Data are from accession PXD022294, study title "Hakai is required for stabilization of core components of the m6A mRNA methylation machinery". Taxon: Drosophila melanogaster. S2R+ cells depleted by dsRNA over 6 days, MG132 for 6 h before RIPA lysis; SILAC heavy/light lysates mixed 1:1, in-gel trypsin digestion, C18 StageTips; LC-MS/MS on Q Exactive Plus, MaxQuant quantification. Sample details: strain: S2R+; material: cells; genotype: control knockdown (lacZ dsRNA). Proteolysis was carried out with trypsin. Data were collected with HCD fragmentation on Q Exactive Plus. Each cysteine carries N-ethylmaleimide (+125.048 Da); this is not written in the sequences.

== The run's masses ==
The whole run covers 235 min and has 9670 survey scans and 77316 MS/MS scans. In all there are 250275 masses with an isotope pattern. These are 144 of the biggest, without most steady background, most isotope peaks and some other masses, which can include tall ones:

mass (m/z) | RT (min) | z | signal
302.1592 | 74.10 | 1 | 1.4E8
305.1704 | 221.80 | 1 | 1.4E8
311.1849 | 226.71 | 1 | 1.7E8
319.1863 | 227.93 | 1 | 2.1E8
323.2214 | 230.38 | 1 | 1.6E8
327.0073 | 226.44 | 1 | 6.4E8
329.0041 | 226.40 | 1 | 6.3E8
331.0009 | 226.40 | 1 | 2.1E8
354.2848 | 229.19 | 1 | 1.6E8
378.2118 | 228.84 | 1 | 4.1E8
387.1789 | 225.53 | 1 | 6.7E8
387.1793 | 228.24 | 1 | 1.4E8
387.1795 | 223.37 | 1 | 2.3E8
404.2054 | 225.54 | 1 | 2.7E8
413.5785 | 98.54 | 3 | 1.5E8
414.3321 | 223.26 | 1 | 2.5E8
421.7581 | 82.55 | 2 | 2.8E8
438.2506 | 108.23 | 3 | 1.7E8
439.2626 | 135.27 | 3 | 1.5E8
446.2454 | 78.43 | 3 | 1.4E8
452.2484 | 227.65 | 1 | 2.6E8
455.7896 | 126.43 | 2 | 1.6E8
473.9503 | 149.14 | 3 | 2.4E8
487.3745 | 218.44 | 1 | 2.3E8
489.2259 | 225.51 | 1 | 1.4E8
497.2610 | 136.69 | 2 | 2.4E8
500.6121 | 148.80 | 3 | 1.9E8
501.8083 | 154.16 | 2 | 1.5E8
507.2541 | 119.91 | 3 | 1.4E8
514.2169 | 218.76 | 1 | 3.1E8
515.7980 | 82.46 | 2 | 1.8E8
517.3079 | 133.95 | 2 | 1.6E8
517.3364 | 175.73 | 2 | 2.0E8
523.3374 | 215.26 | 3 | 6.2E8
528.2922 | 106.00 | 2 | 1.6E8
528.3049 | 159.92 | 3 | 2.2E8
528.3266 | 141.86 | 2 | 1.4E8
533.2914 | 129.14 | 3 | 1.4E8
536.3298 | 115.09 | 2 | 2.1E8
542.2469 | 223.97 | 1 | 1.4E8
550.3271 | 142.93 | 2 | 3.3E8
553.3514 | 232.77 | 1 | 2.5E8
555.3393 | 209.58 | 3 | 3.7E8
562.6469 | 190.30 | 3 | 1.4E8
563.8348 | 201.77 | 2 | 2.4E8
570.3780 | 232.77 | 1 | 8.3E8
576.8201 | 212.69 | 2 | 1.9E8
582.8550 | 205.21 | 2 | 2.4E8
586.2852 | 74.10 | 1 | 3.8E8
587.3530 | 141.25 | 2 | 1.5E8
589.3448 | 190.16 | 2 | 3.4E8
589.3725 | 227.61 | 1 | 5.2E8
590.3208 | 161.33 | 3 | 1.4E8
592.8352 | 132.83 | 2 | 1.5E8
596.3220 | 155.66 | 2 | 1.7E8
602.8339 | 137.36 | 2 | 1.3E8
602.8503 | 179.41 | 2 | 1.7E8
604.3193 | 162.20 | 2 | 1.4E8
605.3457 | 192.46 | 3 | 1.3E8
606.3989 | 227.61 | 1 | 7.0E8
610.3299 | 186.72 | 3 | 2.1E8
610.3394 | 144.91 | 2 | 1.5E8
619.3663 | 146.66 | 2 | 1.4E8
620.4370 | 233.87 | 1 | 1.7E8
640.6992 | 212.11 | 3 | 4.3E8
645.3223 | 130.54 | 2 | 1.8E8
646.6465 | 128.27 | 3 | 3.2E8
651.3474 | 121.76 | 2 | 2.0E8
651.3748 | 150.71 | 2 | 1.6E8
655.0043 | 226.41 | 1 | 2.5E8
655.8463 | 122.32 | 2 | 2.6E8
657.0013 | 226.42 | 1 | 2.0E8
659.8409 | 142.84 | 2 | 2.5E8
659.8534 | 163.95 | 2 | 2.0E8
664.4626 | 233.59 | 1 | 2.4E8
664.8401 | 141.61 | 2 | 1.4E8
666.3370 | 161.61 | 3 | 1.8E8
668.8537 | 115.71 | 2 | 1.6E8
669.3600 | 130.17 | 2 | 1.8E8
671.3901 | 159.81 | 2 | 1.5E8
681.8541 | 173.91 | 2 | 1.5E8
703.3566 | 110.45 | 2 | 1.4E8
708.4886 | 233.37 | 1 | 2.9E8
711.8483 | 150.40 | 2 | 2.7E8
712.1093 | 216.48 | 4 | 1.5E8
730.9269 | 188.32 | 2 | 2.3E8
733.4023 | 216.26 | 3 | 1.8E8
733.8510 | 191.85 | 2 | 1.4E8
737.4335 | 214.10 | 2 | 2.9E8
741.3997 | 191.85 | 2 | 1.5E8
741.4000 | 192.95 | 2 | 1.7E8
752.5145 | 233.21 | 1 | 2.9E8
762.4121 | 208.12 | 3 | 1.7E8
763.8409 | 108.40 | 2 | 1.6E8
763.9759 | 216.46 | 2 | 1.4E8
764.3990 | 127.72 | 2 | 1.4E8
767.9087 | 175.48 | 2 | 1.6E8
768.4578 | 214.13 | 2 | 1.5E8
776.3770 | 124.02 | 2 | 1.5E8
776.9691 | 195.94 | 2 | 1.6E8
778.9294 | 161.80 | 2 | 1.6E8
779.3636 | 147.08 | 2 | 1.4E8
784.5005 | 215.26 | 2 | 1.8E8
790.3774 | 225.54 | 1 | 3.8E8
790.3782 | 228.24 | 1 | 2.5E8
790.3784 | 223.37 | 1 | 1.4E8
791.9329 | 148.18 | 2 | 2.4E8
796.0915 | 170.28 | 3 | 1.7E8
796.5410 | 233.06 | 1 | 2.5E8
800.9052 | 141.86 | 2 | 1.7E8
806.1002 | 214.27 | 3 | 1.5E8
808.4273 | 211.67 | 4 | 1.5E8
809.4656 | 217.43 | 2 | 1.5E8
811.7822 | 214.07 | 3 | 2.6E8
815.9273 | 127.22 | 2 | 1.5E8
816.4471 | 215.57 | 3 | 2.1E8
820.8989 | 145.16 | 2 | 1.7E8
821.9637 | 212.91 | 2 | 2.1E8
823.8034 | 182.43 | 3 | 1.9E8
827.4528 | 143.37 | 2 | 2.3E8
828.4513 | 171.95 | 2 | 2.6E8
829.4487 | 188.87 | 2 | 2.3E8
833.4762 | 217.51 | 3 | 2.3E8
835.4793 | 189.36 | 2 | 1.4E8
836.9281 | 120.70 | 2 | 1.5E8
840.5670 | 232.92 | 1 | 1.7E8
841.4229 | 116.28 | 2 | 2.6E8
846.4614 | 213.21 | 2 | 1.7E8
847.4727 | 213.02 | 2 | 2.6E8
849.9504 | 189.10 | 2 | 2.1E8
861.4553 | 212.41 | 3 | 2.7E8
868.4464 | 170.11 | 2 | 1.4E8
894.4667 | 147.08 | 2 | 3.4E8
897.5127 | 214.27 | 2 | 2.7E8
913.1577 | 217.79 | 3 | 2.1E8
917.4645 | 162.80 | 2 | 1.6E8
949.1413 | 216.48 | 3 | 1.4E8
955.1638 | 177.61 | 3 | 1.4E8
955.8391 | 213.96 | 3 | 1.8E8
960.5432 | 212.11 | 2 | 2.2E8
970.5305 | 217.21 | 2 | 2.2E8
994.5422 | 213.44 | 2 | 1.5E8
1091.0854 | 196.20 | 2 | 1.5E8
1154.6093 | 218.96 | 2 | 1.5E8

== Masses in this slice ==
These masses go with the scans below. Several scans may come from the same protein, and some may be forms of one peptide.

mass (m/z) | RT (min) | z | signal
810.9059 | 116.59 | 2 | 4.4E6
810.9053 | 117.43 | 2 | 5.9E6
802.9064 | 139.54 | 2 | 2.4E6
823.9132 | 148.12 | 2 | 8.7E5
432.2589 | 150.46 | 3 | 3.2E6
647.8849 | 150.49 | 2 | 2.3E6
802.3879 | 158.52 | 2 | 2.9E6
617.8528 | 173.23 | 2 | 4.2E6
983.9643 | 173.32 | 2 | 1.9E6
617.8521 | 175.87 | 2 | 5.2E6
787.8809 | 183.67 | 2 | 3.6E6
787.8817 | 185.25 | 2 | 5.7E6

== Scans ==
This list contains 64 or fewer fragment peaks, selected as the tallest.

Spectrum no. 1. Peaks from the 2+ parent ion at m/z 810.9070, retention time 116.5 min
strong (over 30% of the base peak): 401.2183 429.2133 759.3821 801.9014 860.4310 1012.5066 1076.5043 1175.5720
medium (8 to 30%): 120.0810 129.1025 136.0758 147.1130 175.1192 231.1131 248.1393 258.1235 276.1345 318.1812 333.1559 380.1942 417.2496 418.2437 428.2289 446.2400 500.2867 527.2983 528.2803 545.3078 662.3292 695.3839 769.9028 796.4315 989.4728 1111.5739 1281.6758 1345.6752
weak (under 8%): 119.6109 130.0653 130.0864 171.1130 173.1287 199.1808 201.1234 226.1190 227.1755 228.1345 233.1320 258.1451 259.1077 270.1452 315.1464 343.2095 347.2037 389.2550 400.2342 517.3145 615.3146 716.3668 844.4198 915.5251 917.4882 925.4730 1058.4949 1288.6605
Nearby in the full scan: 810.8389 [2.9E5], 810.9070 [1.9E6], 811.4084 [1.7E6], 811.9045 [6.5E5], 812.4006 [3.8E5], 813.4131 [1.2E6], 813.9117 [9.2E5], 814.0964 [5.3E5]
Hits: {"QFGLVSETPPM[Oxidation]AATR": "99%"}
Ion assignments: 120.0810 (imm. F), 171.1130 (internal GL), 175.1192 (y1), 248.1393 (a2), 258.1235 (b2-H2O), 259.1077 (b2-NH3), 276.1345 (b2), 315.1464 (b3-H2O), 318.1812 (internal FGL), 333.1559 (b3), 347.2037 (y3), 380.1942 (y7^2), 400.2342 (y4-H2O), 401.2183 (y4-NH3), 417.2496 (internal FGLV), 418.2437 (y4), 428.2289 (b4-H2O), 429.2133 (b4-NH3), 446.2400 (b4), 517.3145 (a5), 527.2983 (b5-H2O), 528.2803 (b5-NH3), 545.3078 (b5), 615.3146 (b6-NH3), 662.3292 (y6), 695.3839 (y7-CH4SO), 759.3821 (y7), 796.4315 (y8-CH4SO), 801.9014 (p-H2O^2), 844.4198 (b8-H2O), 860.4310 (y8), 925.4730 (y9-CH4SO), 989.4728 (y9), 1012.5066 (y10-CH4SO), 1058.4949 (y10-H2O), 1076.5043 (y10), 1111.5739 (y11-CH4SO), 1175.5720 (y11), 1281.6758 (y13-CH4SO), 1288.6605 (y12), 1345.6752 (y13)

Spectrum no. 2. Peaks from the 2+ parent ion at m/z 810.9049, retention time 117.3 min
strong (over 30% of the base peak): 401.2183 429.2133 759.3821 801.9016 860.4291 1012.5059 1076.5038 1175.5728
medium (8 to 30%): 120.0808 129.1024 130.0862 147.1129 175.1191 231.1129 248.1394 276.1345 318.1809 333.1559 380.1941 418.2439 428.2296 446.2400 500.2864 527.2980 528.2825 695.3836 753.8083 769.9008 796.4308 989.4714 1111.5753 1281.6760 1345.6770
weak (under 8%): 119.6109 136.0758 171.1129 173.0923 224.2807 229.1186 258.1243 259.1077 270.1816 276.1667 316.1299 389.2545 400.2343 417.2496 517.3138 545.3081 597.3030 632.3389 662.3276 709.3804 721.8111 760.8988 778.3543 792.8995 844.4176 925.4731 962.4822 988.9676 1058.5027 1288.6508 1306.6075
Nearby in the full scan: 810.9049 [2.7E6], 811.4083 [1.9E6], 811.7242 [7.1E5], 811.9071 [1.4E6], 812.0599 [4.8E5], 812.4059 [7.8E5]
The same precursor as scan 1. Shared peaks include scan 1's y7, y7^2, y8, y9, y10, y11, y12 and y13.
Hits: {"QFGLVSETPPM[Oxidation]AATR": "99%"}
Ion assignments: 120.0808 (imm. F), 171.1129 (internal GL), 173.0923 (internal AT), 175.1191 (y1), 248.1394 (a2), 258.1243 (b2-H2O), 259.1077 (b2-NH3), 270.1816 (internal GLV), 276.1345 (b2), 276.1667 (y2), 316.1299 (b3-NH3), 318.1809 (internal FGL), 333.1559 (b3), 380.1941 (y7^2), 400.2343 (y4-H2O), 401.2183 (y4-NH3), 417.2496 (internal FGLV), 418.2439 (y4), 428.2296 (b4-H2O), 429.2133 (b4-NH3), 446.2400 (b4), 517.3138 (a5), 527.2980 (b5-H2O), 528.2825 (b5-NH3), 545.3081 (b5), 632.3389 (b6), 662.3276 (y6), 695.3836 (y7-CH4SO), 759.3821 (y7), 796.4308 (y8-CH4SO), 801.9016 (p-H2O^2), 844.4176 (b8-H2O), 860.4291 (y8), 925.4731 (y9-CH4SO), 989.4714 (y9), 1012.5059 (y10-CH4SO), 1058.5027 (y10-H2O), 1076.5038 (y10), 1111.5753 (y11-CH4SO), 1175.5728 (y11), 1281.6760 (y13-CH4SO), 1288.6508 (y12), 1345.6770 (y13)

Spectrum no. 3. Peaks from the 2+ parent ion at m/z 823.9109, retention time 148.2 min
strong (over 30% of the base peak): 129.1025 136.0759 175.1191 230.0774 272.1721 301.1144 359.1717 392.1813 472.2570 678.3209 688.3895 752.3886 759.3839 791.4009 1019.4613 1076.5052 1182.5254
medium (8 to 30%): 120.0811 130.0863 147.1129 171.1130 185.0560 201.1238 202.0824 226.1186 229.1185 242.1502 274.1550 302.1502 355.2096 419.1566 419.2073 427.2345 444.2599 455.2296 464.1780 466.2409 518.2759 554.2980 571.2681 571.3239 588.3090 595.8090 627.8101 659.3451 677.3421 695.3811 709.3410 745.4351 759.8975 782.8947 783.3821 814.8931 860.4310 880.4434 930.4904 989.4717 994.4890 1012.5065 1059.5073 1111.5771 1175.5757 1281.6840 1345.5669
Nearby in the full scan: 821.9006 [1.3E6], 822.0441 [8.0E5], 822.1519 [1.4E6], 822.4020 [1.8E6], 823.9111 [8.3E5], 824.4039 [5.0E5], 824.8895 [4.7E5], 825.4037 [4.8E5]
Against scan 1, this peptide measures about 26.01 Da heavier. Shared peaks include that scan's y1, y7, y8, y9, y10 and y11. Shifted by that mass: that scan's b2 to 302.1502, b3 to 359.1717, b4 to 472.2570, b5 to 571.3239.
Hits: {"[Delta:H(2)C(2)]-QFGLVSETPPM[Oxidation]AATR": "90%"}
Ion assignments: 120.0811 (imm. F), 175.1191 (y1), 274.1550 (a2), 302.1502 (b2), 359.1717 (b3), 444.2599 (a4), 455.2296 (b4-NH3), 472.2570 (b4), 554.2980 (b5-NH3), 571.3239 (b5), 695.3811 (y7-CH4SO), 759.3839 (y7), 860.4310 (y8), 989.4717 (y9), 1012.5065 (y10-CH4SO), 1076.5052 (y10), 1111.5771 (y11-CH4SO), 1175.5757 (y11), 1281.6840 (y13-CH4SO)

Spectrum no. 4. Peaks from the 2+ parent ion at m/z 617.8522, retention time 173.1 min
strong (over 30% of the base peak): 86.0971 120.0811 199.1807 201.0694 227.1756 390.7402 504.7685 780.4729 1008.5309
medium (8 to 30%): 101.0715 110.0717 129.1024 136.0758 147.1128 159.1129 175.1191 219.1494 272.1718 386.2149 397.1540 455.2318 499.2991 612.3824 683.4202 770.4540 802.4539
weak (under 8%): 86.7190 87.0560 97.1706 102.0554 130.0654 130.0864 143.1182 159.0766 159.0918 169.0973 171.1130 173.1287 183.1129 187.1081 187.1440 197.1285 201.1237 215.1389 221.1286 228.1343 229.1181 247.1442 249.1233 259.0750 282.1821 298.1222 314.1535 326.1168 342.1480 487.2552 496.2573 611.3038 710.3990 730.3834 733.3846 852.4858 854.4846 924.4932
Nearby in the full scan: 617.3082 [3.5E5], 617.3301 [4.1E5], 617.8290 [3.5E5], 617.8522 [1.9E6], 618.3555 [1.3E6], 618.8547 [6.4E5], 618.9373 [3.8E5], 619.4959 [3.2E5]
Hits: {"LLCPALLNPR": "99%"}
Ion assignments: 86.0971 (imm. L/I), 87.0560 (imm. N), 169.0973 (internal PA), 175.1191 (y1), 199.1807 (a2), 227.1756 (b2), 228.1343 (internal LN), 272.1718 (y2), 282.1821 (internal PAL), 298.1222 (internal CP-CO), 314.1535 (internal LC-CO), 326.1168 (internal CP), 342.1480 (internal LC), 386.2149 (y3), 390.7402 (y7^2), 397.1540 (internal CPA), 455.2318 (b3), 496.2573 (y8-NH3^2), 499.2991 (y4), 504.7685 (y8^2), 612.3824 (y5), 683.4202 (y6), 780.4729 (y7), 1008.5309 (y8)

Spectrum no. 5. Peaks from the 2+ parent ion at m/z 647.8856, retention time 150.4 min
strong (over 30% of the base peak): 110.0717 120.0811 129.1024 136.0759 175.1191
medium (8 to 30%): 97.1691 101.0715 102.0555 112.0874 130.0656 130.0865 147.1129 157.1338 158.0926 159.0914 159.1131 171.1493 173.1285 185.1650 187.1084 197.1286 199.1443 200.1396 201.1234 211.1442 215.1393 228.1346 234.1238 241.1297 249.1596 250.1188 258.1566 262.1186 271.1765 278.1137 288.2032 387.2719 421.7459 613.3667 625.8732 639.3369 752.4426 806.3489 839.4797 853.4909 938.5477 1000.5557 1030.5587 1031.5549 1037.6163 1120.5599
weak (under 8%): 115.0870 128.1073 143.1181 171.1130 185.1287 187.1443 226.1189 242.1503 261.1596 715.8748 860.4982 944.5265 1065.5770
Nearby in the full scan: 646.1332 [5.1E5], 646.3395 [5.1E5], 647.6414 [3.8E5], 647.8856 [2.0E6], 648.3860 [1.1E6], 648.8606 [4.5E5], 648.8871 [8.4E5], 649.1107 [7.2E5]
Hits: {"TRVVSGFIFLR": "99%"}
Ion assignments: 112.0874 (imm. R-NH3), 120.0811 (imm. F), 158.0926 (y1-NH3), 175.1191 (y1), 241.1297 (b2-NH3), 258.1566 (b2), 271.1765 (y2-NH3), 288.2032 (y2), 421.7459 (b8-H2O^2), 752.4426 (y6), 839.4797 (y7), 860.4982 (b8), 938.5477 (y8), 1037.6163 (y9)

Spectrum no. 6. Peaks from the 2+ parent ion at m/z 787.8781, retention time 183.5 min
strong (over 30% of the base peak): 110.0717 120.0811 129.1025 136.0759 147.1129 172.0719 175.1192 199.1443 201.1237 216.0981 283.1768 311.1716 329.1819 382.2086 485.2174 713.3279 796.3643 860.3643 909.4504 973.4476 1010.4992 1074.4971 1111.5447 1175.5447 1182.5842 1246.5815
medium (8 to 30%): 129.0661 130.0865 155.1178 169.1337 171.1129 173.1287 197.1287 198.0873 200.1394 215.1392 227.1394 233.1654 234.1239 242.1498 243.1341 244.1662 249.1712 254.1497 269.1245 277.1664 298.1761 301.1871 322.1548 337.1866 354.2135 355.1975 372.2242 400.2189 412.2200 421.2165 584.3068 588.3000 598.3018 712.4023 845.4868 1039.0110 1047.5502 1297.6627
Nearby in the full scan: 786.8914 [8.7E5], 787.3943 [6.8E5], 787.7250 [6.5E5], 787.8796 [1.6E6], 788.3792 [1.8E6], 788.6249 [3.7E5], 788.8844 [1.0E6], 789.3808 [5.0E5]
Hits: {"GASLATTLM[Oxidation]DLYM[Oxidation]R": "99%"}
Ion assignments: 129.0661 (b2), 136.0759 (imm. Y), 175.1192 (y1), 198.0873 (b3-H2O), 216.0981 (b3), 301.1871 (a4), 311.1716 (b4-H2O), 322.1548 (y2), 329.1819 (b4), 372.2242 (a5), 382.2086 (b5-H2O), 400.2189 (b5), 421.2165 (y3-CH4SO), 485.2174 (y3), 584.3068 (b7-H2O), 598.3018 (y4), 713.3279 (y5), 796.3643 (y6-CH4SO), 860.3643 (y6), 909.4504 (y7-CH4SO), 973.4476 (y7), 1010.4992 (y8-CH4SO), 1074.4971 (y8), 1111.5447 (y9-CH4SO), 1175.5447 (y9), 1182.5842 (y10-CH4SO), 1246.5815 (y10)

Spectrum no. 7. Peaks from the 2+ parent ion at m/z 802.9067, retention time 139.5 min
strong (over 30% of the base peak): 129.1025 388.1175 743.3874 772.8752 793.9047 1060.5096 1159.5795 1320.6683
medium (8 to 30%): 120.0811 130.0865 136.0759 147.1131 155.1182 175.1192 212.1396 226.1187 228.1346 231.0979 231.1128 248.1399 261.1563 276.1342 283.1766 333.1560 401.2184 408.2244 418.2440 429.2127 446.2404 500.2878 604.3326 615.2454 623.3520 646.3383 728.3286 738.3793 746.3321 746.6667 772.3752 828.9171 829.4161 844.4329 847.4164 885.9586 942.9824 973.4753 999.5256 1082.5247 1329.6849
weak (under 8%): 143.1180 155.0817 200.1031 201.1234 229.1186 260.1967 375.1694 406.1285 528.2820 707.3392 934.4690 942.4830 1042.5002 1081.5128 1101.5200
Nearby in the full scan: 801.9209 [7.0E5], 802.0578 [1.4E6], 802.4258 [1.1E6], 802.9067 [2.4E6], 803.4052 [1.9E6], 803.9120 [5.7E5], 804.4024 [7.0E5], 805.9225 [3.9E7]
Relative to scan 2, the neutral mass is about 16.00 Da lighter. The peaks in common include that scan's b2, b3, b4, y1 and y4. Shifted by that mass: scan 2's y6 to 646.3383, y7 to 743.3874, y8 to 844.4329, y9 to 973.4753, y10 to 1060.5096.
Hits: {"QFGLVSETPPMAATR": "99%"}
Ion assignments: 120.0811 (imm. F), 175.1192 (y1), 248.1399 (a2), 276.1342 (b2), 333.1560 (b3), 375.1694 (internal MAAT), 401.2184 (y4-NH3), 418.2440 (y4), 429.2127 (b4-NH3), 446.2404 (b4), 528.2820 (b5-NH3), 646.3383 (y6), 743.3874 (y7), 793.9047 (p-H2O^2), 844.4329 (y8), 973.4753 (y9), 1042.5002 (y10-H2O), 1060.5096 (y10), 1159.5795 (y11), 1329.6849 (y13)

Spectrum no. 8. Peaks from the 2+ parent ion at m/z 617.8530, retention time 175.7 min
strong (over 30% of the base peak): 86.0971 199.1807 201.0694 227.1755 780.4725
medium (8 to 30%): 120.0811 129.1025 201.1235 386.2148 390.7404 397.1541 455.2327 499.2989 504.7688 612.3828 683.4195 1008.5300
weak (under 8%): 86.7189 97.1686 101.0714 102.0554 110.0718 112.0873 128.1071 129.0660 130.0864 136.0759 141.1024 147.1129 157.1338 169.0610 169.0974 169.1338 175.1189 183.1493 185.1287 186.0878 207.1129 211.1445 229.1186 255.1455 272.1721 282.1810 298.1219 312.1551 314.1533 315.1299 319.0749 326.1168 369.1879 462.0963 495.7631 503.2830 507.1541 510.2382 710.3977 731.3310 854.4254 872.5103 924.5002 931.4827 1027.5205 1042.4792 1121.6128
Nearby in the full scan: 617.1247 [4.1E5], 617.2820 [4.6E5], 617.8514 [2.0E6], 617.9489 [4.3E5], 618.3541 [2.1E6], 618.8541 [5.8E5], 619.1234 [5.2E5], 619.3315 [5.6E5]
Same precursor as scan 4, but 3 min later. Shared peaks include that scan's y3, y4, y5, y6, y7, y7^2, y8 and y8^2.
Hits: {"LLCPALLNPR": "99%"}
Ion assignments: 86.0971 (imm. L/I), 112.0873 (imm. R-NH3), 141.1024 (internal PA-CO), 157.1338 (internal AL-CO), 169.0974 (internal PA), 175.1189 (y1), 185.1287 (internal AL), 199.1807 (a2), 227.1755 (b2), 255.1455 (y2-NH3), 272.1721 (y2), 282.1810 (internal PAL), 298.1219 (internal CP-CO), 326.1168 (internal CP), 369.1879 (y3-NH3), 386.2148 (y3), 390.7404 (y7^2), 397.1541 (internal CPA), 455.2327 (b3), 499.2989 (y4), 504.7688 (y8^2), 510.2382 (internal LCPA), 612.3828 (y5), 683.4195 (y6), 780.4725 (y7), 1008.5300 (y8), 1121.6128 (y9)

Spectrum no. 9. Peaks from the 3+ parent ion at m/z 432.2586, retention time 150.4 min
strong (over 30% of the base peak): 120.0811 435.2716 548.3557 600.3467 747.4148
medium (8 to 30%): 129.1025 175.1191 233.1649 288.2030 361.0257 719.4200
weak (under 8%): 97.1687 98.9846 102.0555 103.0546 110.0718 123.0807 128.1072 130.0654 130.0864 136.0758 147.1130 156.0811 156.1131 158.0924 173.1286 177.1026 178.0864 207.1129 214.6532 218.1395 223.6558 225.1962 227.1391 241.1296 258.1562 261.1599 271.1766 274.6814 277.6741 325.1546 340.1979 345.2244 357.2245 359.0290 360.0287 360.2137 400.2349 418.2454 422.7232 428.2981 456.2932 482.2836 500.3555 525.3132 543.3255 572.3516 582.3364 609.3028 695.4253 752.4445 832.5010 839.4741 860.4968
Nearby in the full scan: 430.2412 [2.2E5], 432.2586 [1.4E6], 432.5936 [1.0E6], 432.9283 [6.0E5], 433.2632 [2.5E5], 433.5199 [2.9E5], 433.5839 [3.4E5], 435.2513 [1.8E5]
Same neutral mass as scan 5, at another charge and at about the same time. The peaks in common include that scan's b2, b8, y1, y2, y6 and y7.
Hits: {"TRVVSGFIFLR": "99%"}
Ion assignments: 120.0811 (imm. F), 158.0924 (y1-NH3), 175.1191 (y1), 218.1395 (y3^2), 233.1649 (internal FI-CO), 241.1296 (b2-NH3), 258.1562 (b2), 261.1599 (internal FI), 271.1766 (y2-NH3), 274.6814 (y4^2), 288.2030 (y2), 340.1979 (b3-NH3), 357.2245 (b3), 418.2454 (y3-NH3), 428.2981 (a4), 435.2716 (y3), 456.2932 (b4), 525.3132 (b5-H2O), 543.3255 (b5), 548.3557 (y4), 572.3516 (a6), 582.3364 (b6-H2O), 600.3467 (b6), 695.4253 (y5), 719.4200 (a7), 747.4148 (b7), 752.4445 (y6), 832.5010 (a8), 839.4741 (y7), 860.4968 (b8)

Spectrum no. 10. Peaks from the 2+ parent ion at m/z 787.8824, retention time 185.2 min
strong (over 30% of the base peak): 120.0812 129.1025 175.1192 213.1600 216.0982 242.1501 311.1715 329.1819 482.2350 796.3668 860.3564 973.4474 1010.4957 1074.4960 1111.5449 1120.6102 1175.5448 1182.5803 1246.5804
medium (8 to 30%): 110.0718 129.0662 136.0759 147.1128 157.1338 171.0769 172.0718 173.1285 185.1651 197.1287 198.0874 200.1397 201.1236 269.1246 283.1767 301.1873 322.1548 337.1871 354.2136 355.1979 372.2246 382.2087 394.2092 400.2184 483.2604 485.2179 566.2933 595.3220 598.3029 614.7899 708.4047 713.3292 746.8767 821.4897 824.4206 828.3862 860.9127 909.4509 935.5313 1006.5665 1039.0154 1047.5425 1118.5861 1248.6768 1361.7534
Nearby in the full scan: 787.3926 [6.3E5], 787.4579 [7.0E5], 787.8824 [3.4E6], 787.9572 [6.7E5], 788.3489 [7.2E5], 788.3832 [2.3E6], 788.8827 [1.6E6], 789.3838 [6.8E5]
The same precursor as scan 6, but 2 min later. Recurring here: scan 6's y3, y4, y5, y6, y7, y8, y9 and y10.
Hits: {"GASLATTLM[Oxidation]DLYM[Oxidation]R": "99%"}
Ion assignments: 129.0662 (b2), 136.0759 (imm. Y), 175.1192 (y1), 198.0874 (b3-H2O), 216.0982 (b3), 301.1873 (a4), 311.1715 (b4-H2O), 322.1548 (y2), 329.1819 (b4), 372.2246 (a5), 382.2087 (b5-H2O), 400.2184 (b5), 483.2604 (b6-H2O), 485.2179 (y3), 598.3029 (y4), 614.7899 (y10-H2O^2), 713.3292 (y5), 796.3668 (y6-CH4SO), 860.3564 (y6), 909.4509 (y7-CH4SO), 973.4474 (y7), 1010.4957 (y8-CH4SO), 1074.4960 (y8), 1111.5449 (y9-CH4SO), 1175.5448 (y9), 1182.5803 (y10-CH4SO), 1246.5804 (y10)

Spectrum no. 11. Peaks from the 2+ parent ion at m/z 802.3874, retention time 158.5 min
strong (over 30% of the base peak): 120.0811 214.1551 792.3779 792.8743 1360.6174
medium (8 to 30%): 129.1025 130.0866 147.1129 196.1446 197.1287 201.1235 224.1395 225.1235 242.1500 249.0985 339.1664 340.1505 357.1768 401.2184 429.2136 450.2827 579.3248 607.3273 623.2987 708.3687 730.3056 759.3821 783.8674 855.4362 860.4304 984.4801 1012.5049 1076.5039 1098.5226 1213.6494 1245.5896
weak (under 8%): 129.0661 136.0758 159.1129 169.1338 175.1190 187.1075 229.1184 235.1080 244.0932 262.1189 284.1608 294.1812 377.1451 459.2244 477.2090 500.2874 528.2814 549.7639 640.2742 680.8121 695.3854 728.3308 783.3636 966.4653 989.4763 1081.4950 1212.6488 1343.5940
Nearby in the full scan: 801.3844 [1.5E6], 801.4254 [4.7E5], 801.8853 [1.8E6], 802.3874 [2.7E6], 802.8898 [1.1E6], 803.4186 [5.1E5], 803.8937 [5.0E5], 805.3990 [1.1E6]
Relative to scan 2, the neutral mass is about 17.04 Da lighter. Shared peaks include that scan's y1, y7, y8, y9 and y10. Moved by the same mass: that scan's b4 to 429.2136, b5 to 528.2814.
Hits: {"[Gln->pyro-Glu]-QFGLVSETPPM[Oxidation]AATR": "90%"}
Ion assignments: 120.0811 (imm. F), 175.1190 (y1), 401.2184 (y4-NH3), 429.2136 (b4), 500.2874 (a5), 528.2814 (b5), 695.3854 (y7-CH4SO), 759.3821 (y7), 860.4304 (y8), 989.4763 (y9), 1012.5049 (y10-CH4SO), 1076.5039 (y10)

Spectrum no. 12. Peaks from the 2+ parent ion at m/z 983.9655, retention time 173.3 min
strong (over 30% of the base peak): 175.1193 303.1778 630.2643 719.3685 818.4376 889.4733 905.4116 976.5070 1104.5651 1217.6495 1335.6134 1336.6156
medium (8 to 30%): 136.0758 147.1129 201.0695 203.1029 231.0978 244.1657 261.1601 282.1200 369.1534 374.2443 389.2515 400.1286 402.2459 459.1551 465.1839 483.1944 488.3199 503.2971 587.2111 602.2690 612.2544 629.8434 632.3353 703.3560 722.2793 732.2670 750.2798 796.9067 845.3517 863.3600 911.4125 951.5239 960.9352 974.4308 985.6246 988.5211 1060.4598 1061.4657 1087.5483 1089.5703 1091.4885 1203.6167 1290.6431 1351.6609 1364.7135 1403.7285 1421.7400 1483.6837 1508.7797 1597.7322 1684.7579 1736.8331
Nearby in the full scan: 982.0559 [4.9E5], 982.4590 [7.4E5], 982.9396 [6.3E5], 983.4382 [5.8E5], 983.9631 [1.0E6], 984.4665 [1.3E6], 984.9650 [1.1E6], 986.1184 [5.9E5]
Hits: {"TECSGFLQSAVSETVQR": "99%"}
Ion assignments: 175.1193 (y1), 203.1029 (a2), 231.0978 (b2), 261.1601 (internal FL), 303.1778 (y2), 402.2459 (y3), 459.1551 (b3), 503.2971 (y4), 632.3353 (y5), 719.3685 (y6), 722.2793 (a6), 732.2670 (b6-H2O), 750.2798 (b6), 818.4376 (y7), 845.3517 (b7-H2O), 863.3600 (b7), 889.4733 (y8), 976.5070 (y9), 1087.5483 (y10-NH3), 1104.5651 (y10), 1217.6495 (y11), 1364.7135 (y12), 1403.7285 (y13-H2O), 1421.7400 (y13), 1508.7797 (y14), 1736.8331 (y15)

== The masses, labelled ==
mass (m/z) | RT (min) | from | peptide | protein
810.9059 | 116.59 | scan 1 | QFGLVSETPPM[Oxidation]AATR | vap
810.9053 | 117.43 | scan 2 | QFGLVSETPPM[Oxidation]AATR | vap
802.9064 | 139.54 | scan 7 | QFGLVSETPPMAATR | vap
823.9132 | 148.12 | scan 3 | [Delta:H(2)C(2)]-QFGLVSETPPM[Oxidation]AATR | vap
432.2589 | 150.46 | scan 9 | TRVVSGFIFLR | vap
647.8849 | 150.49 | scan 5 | TRVVSGFIFLR | vap
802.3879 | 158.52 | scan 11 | [Gln->pyro-Glu]-QFGLVSETPPM[Oxidation]AATR | vap
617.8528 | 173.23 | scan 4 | LLCPALLNPR | vap
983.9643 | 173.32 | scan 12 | TECSGFLQSAVSETVQR | vap
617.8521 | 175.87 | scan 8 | LLCPALLNPR | vap
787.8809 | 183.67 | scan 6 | GASLATTLM[Oxidation]DLYM[Oxidation]R | vap
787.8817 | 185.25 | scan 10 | GASLATTLM[Oxidation]DLYM[Oxidation]R | vap

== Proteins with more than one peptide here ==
- Scans 1, 2, 3, 4, 5, 6, 7, 8, 9, 10, 11 and 12: 5 peptides of GH13542p (vap, Q8IR23). These scans cover residues 696-726 and 799-834 of its 954 residues.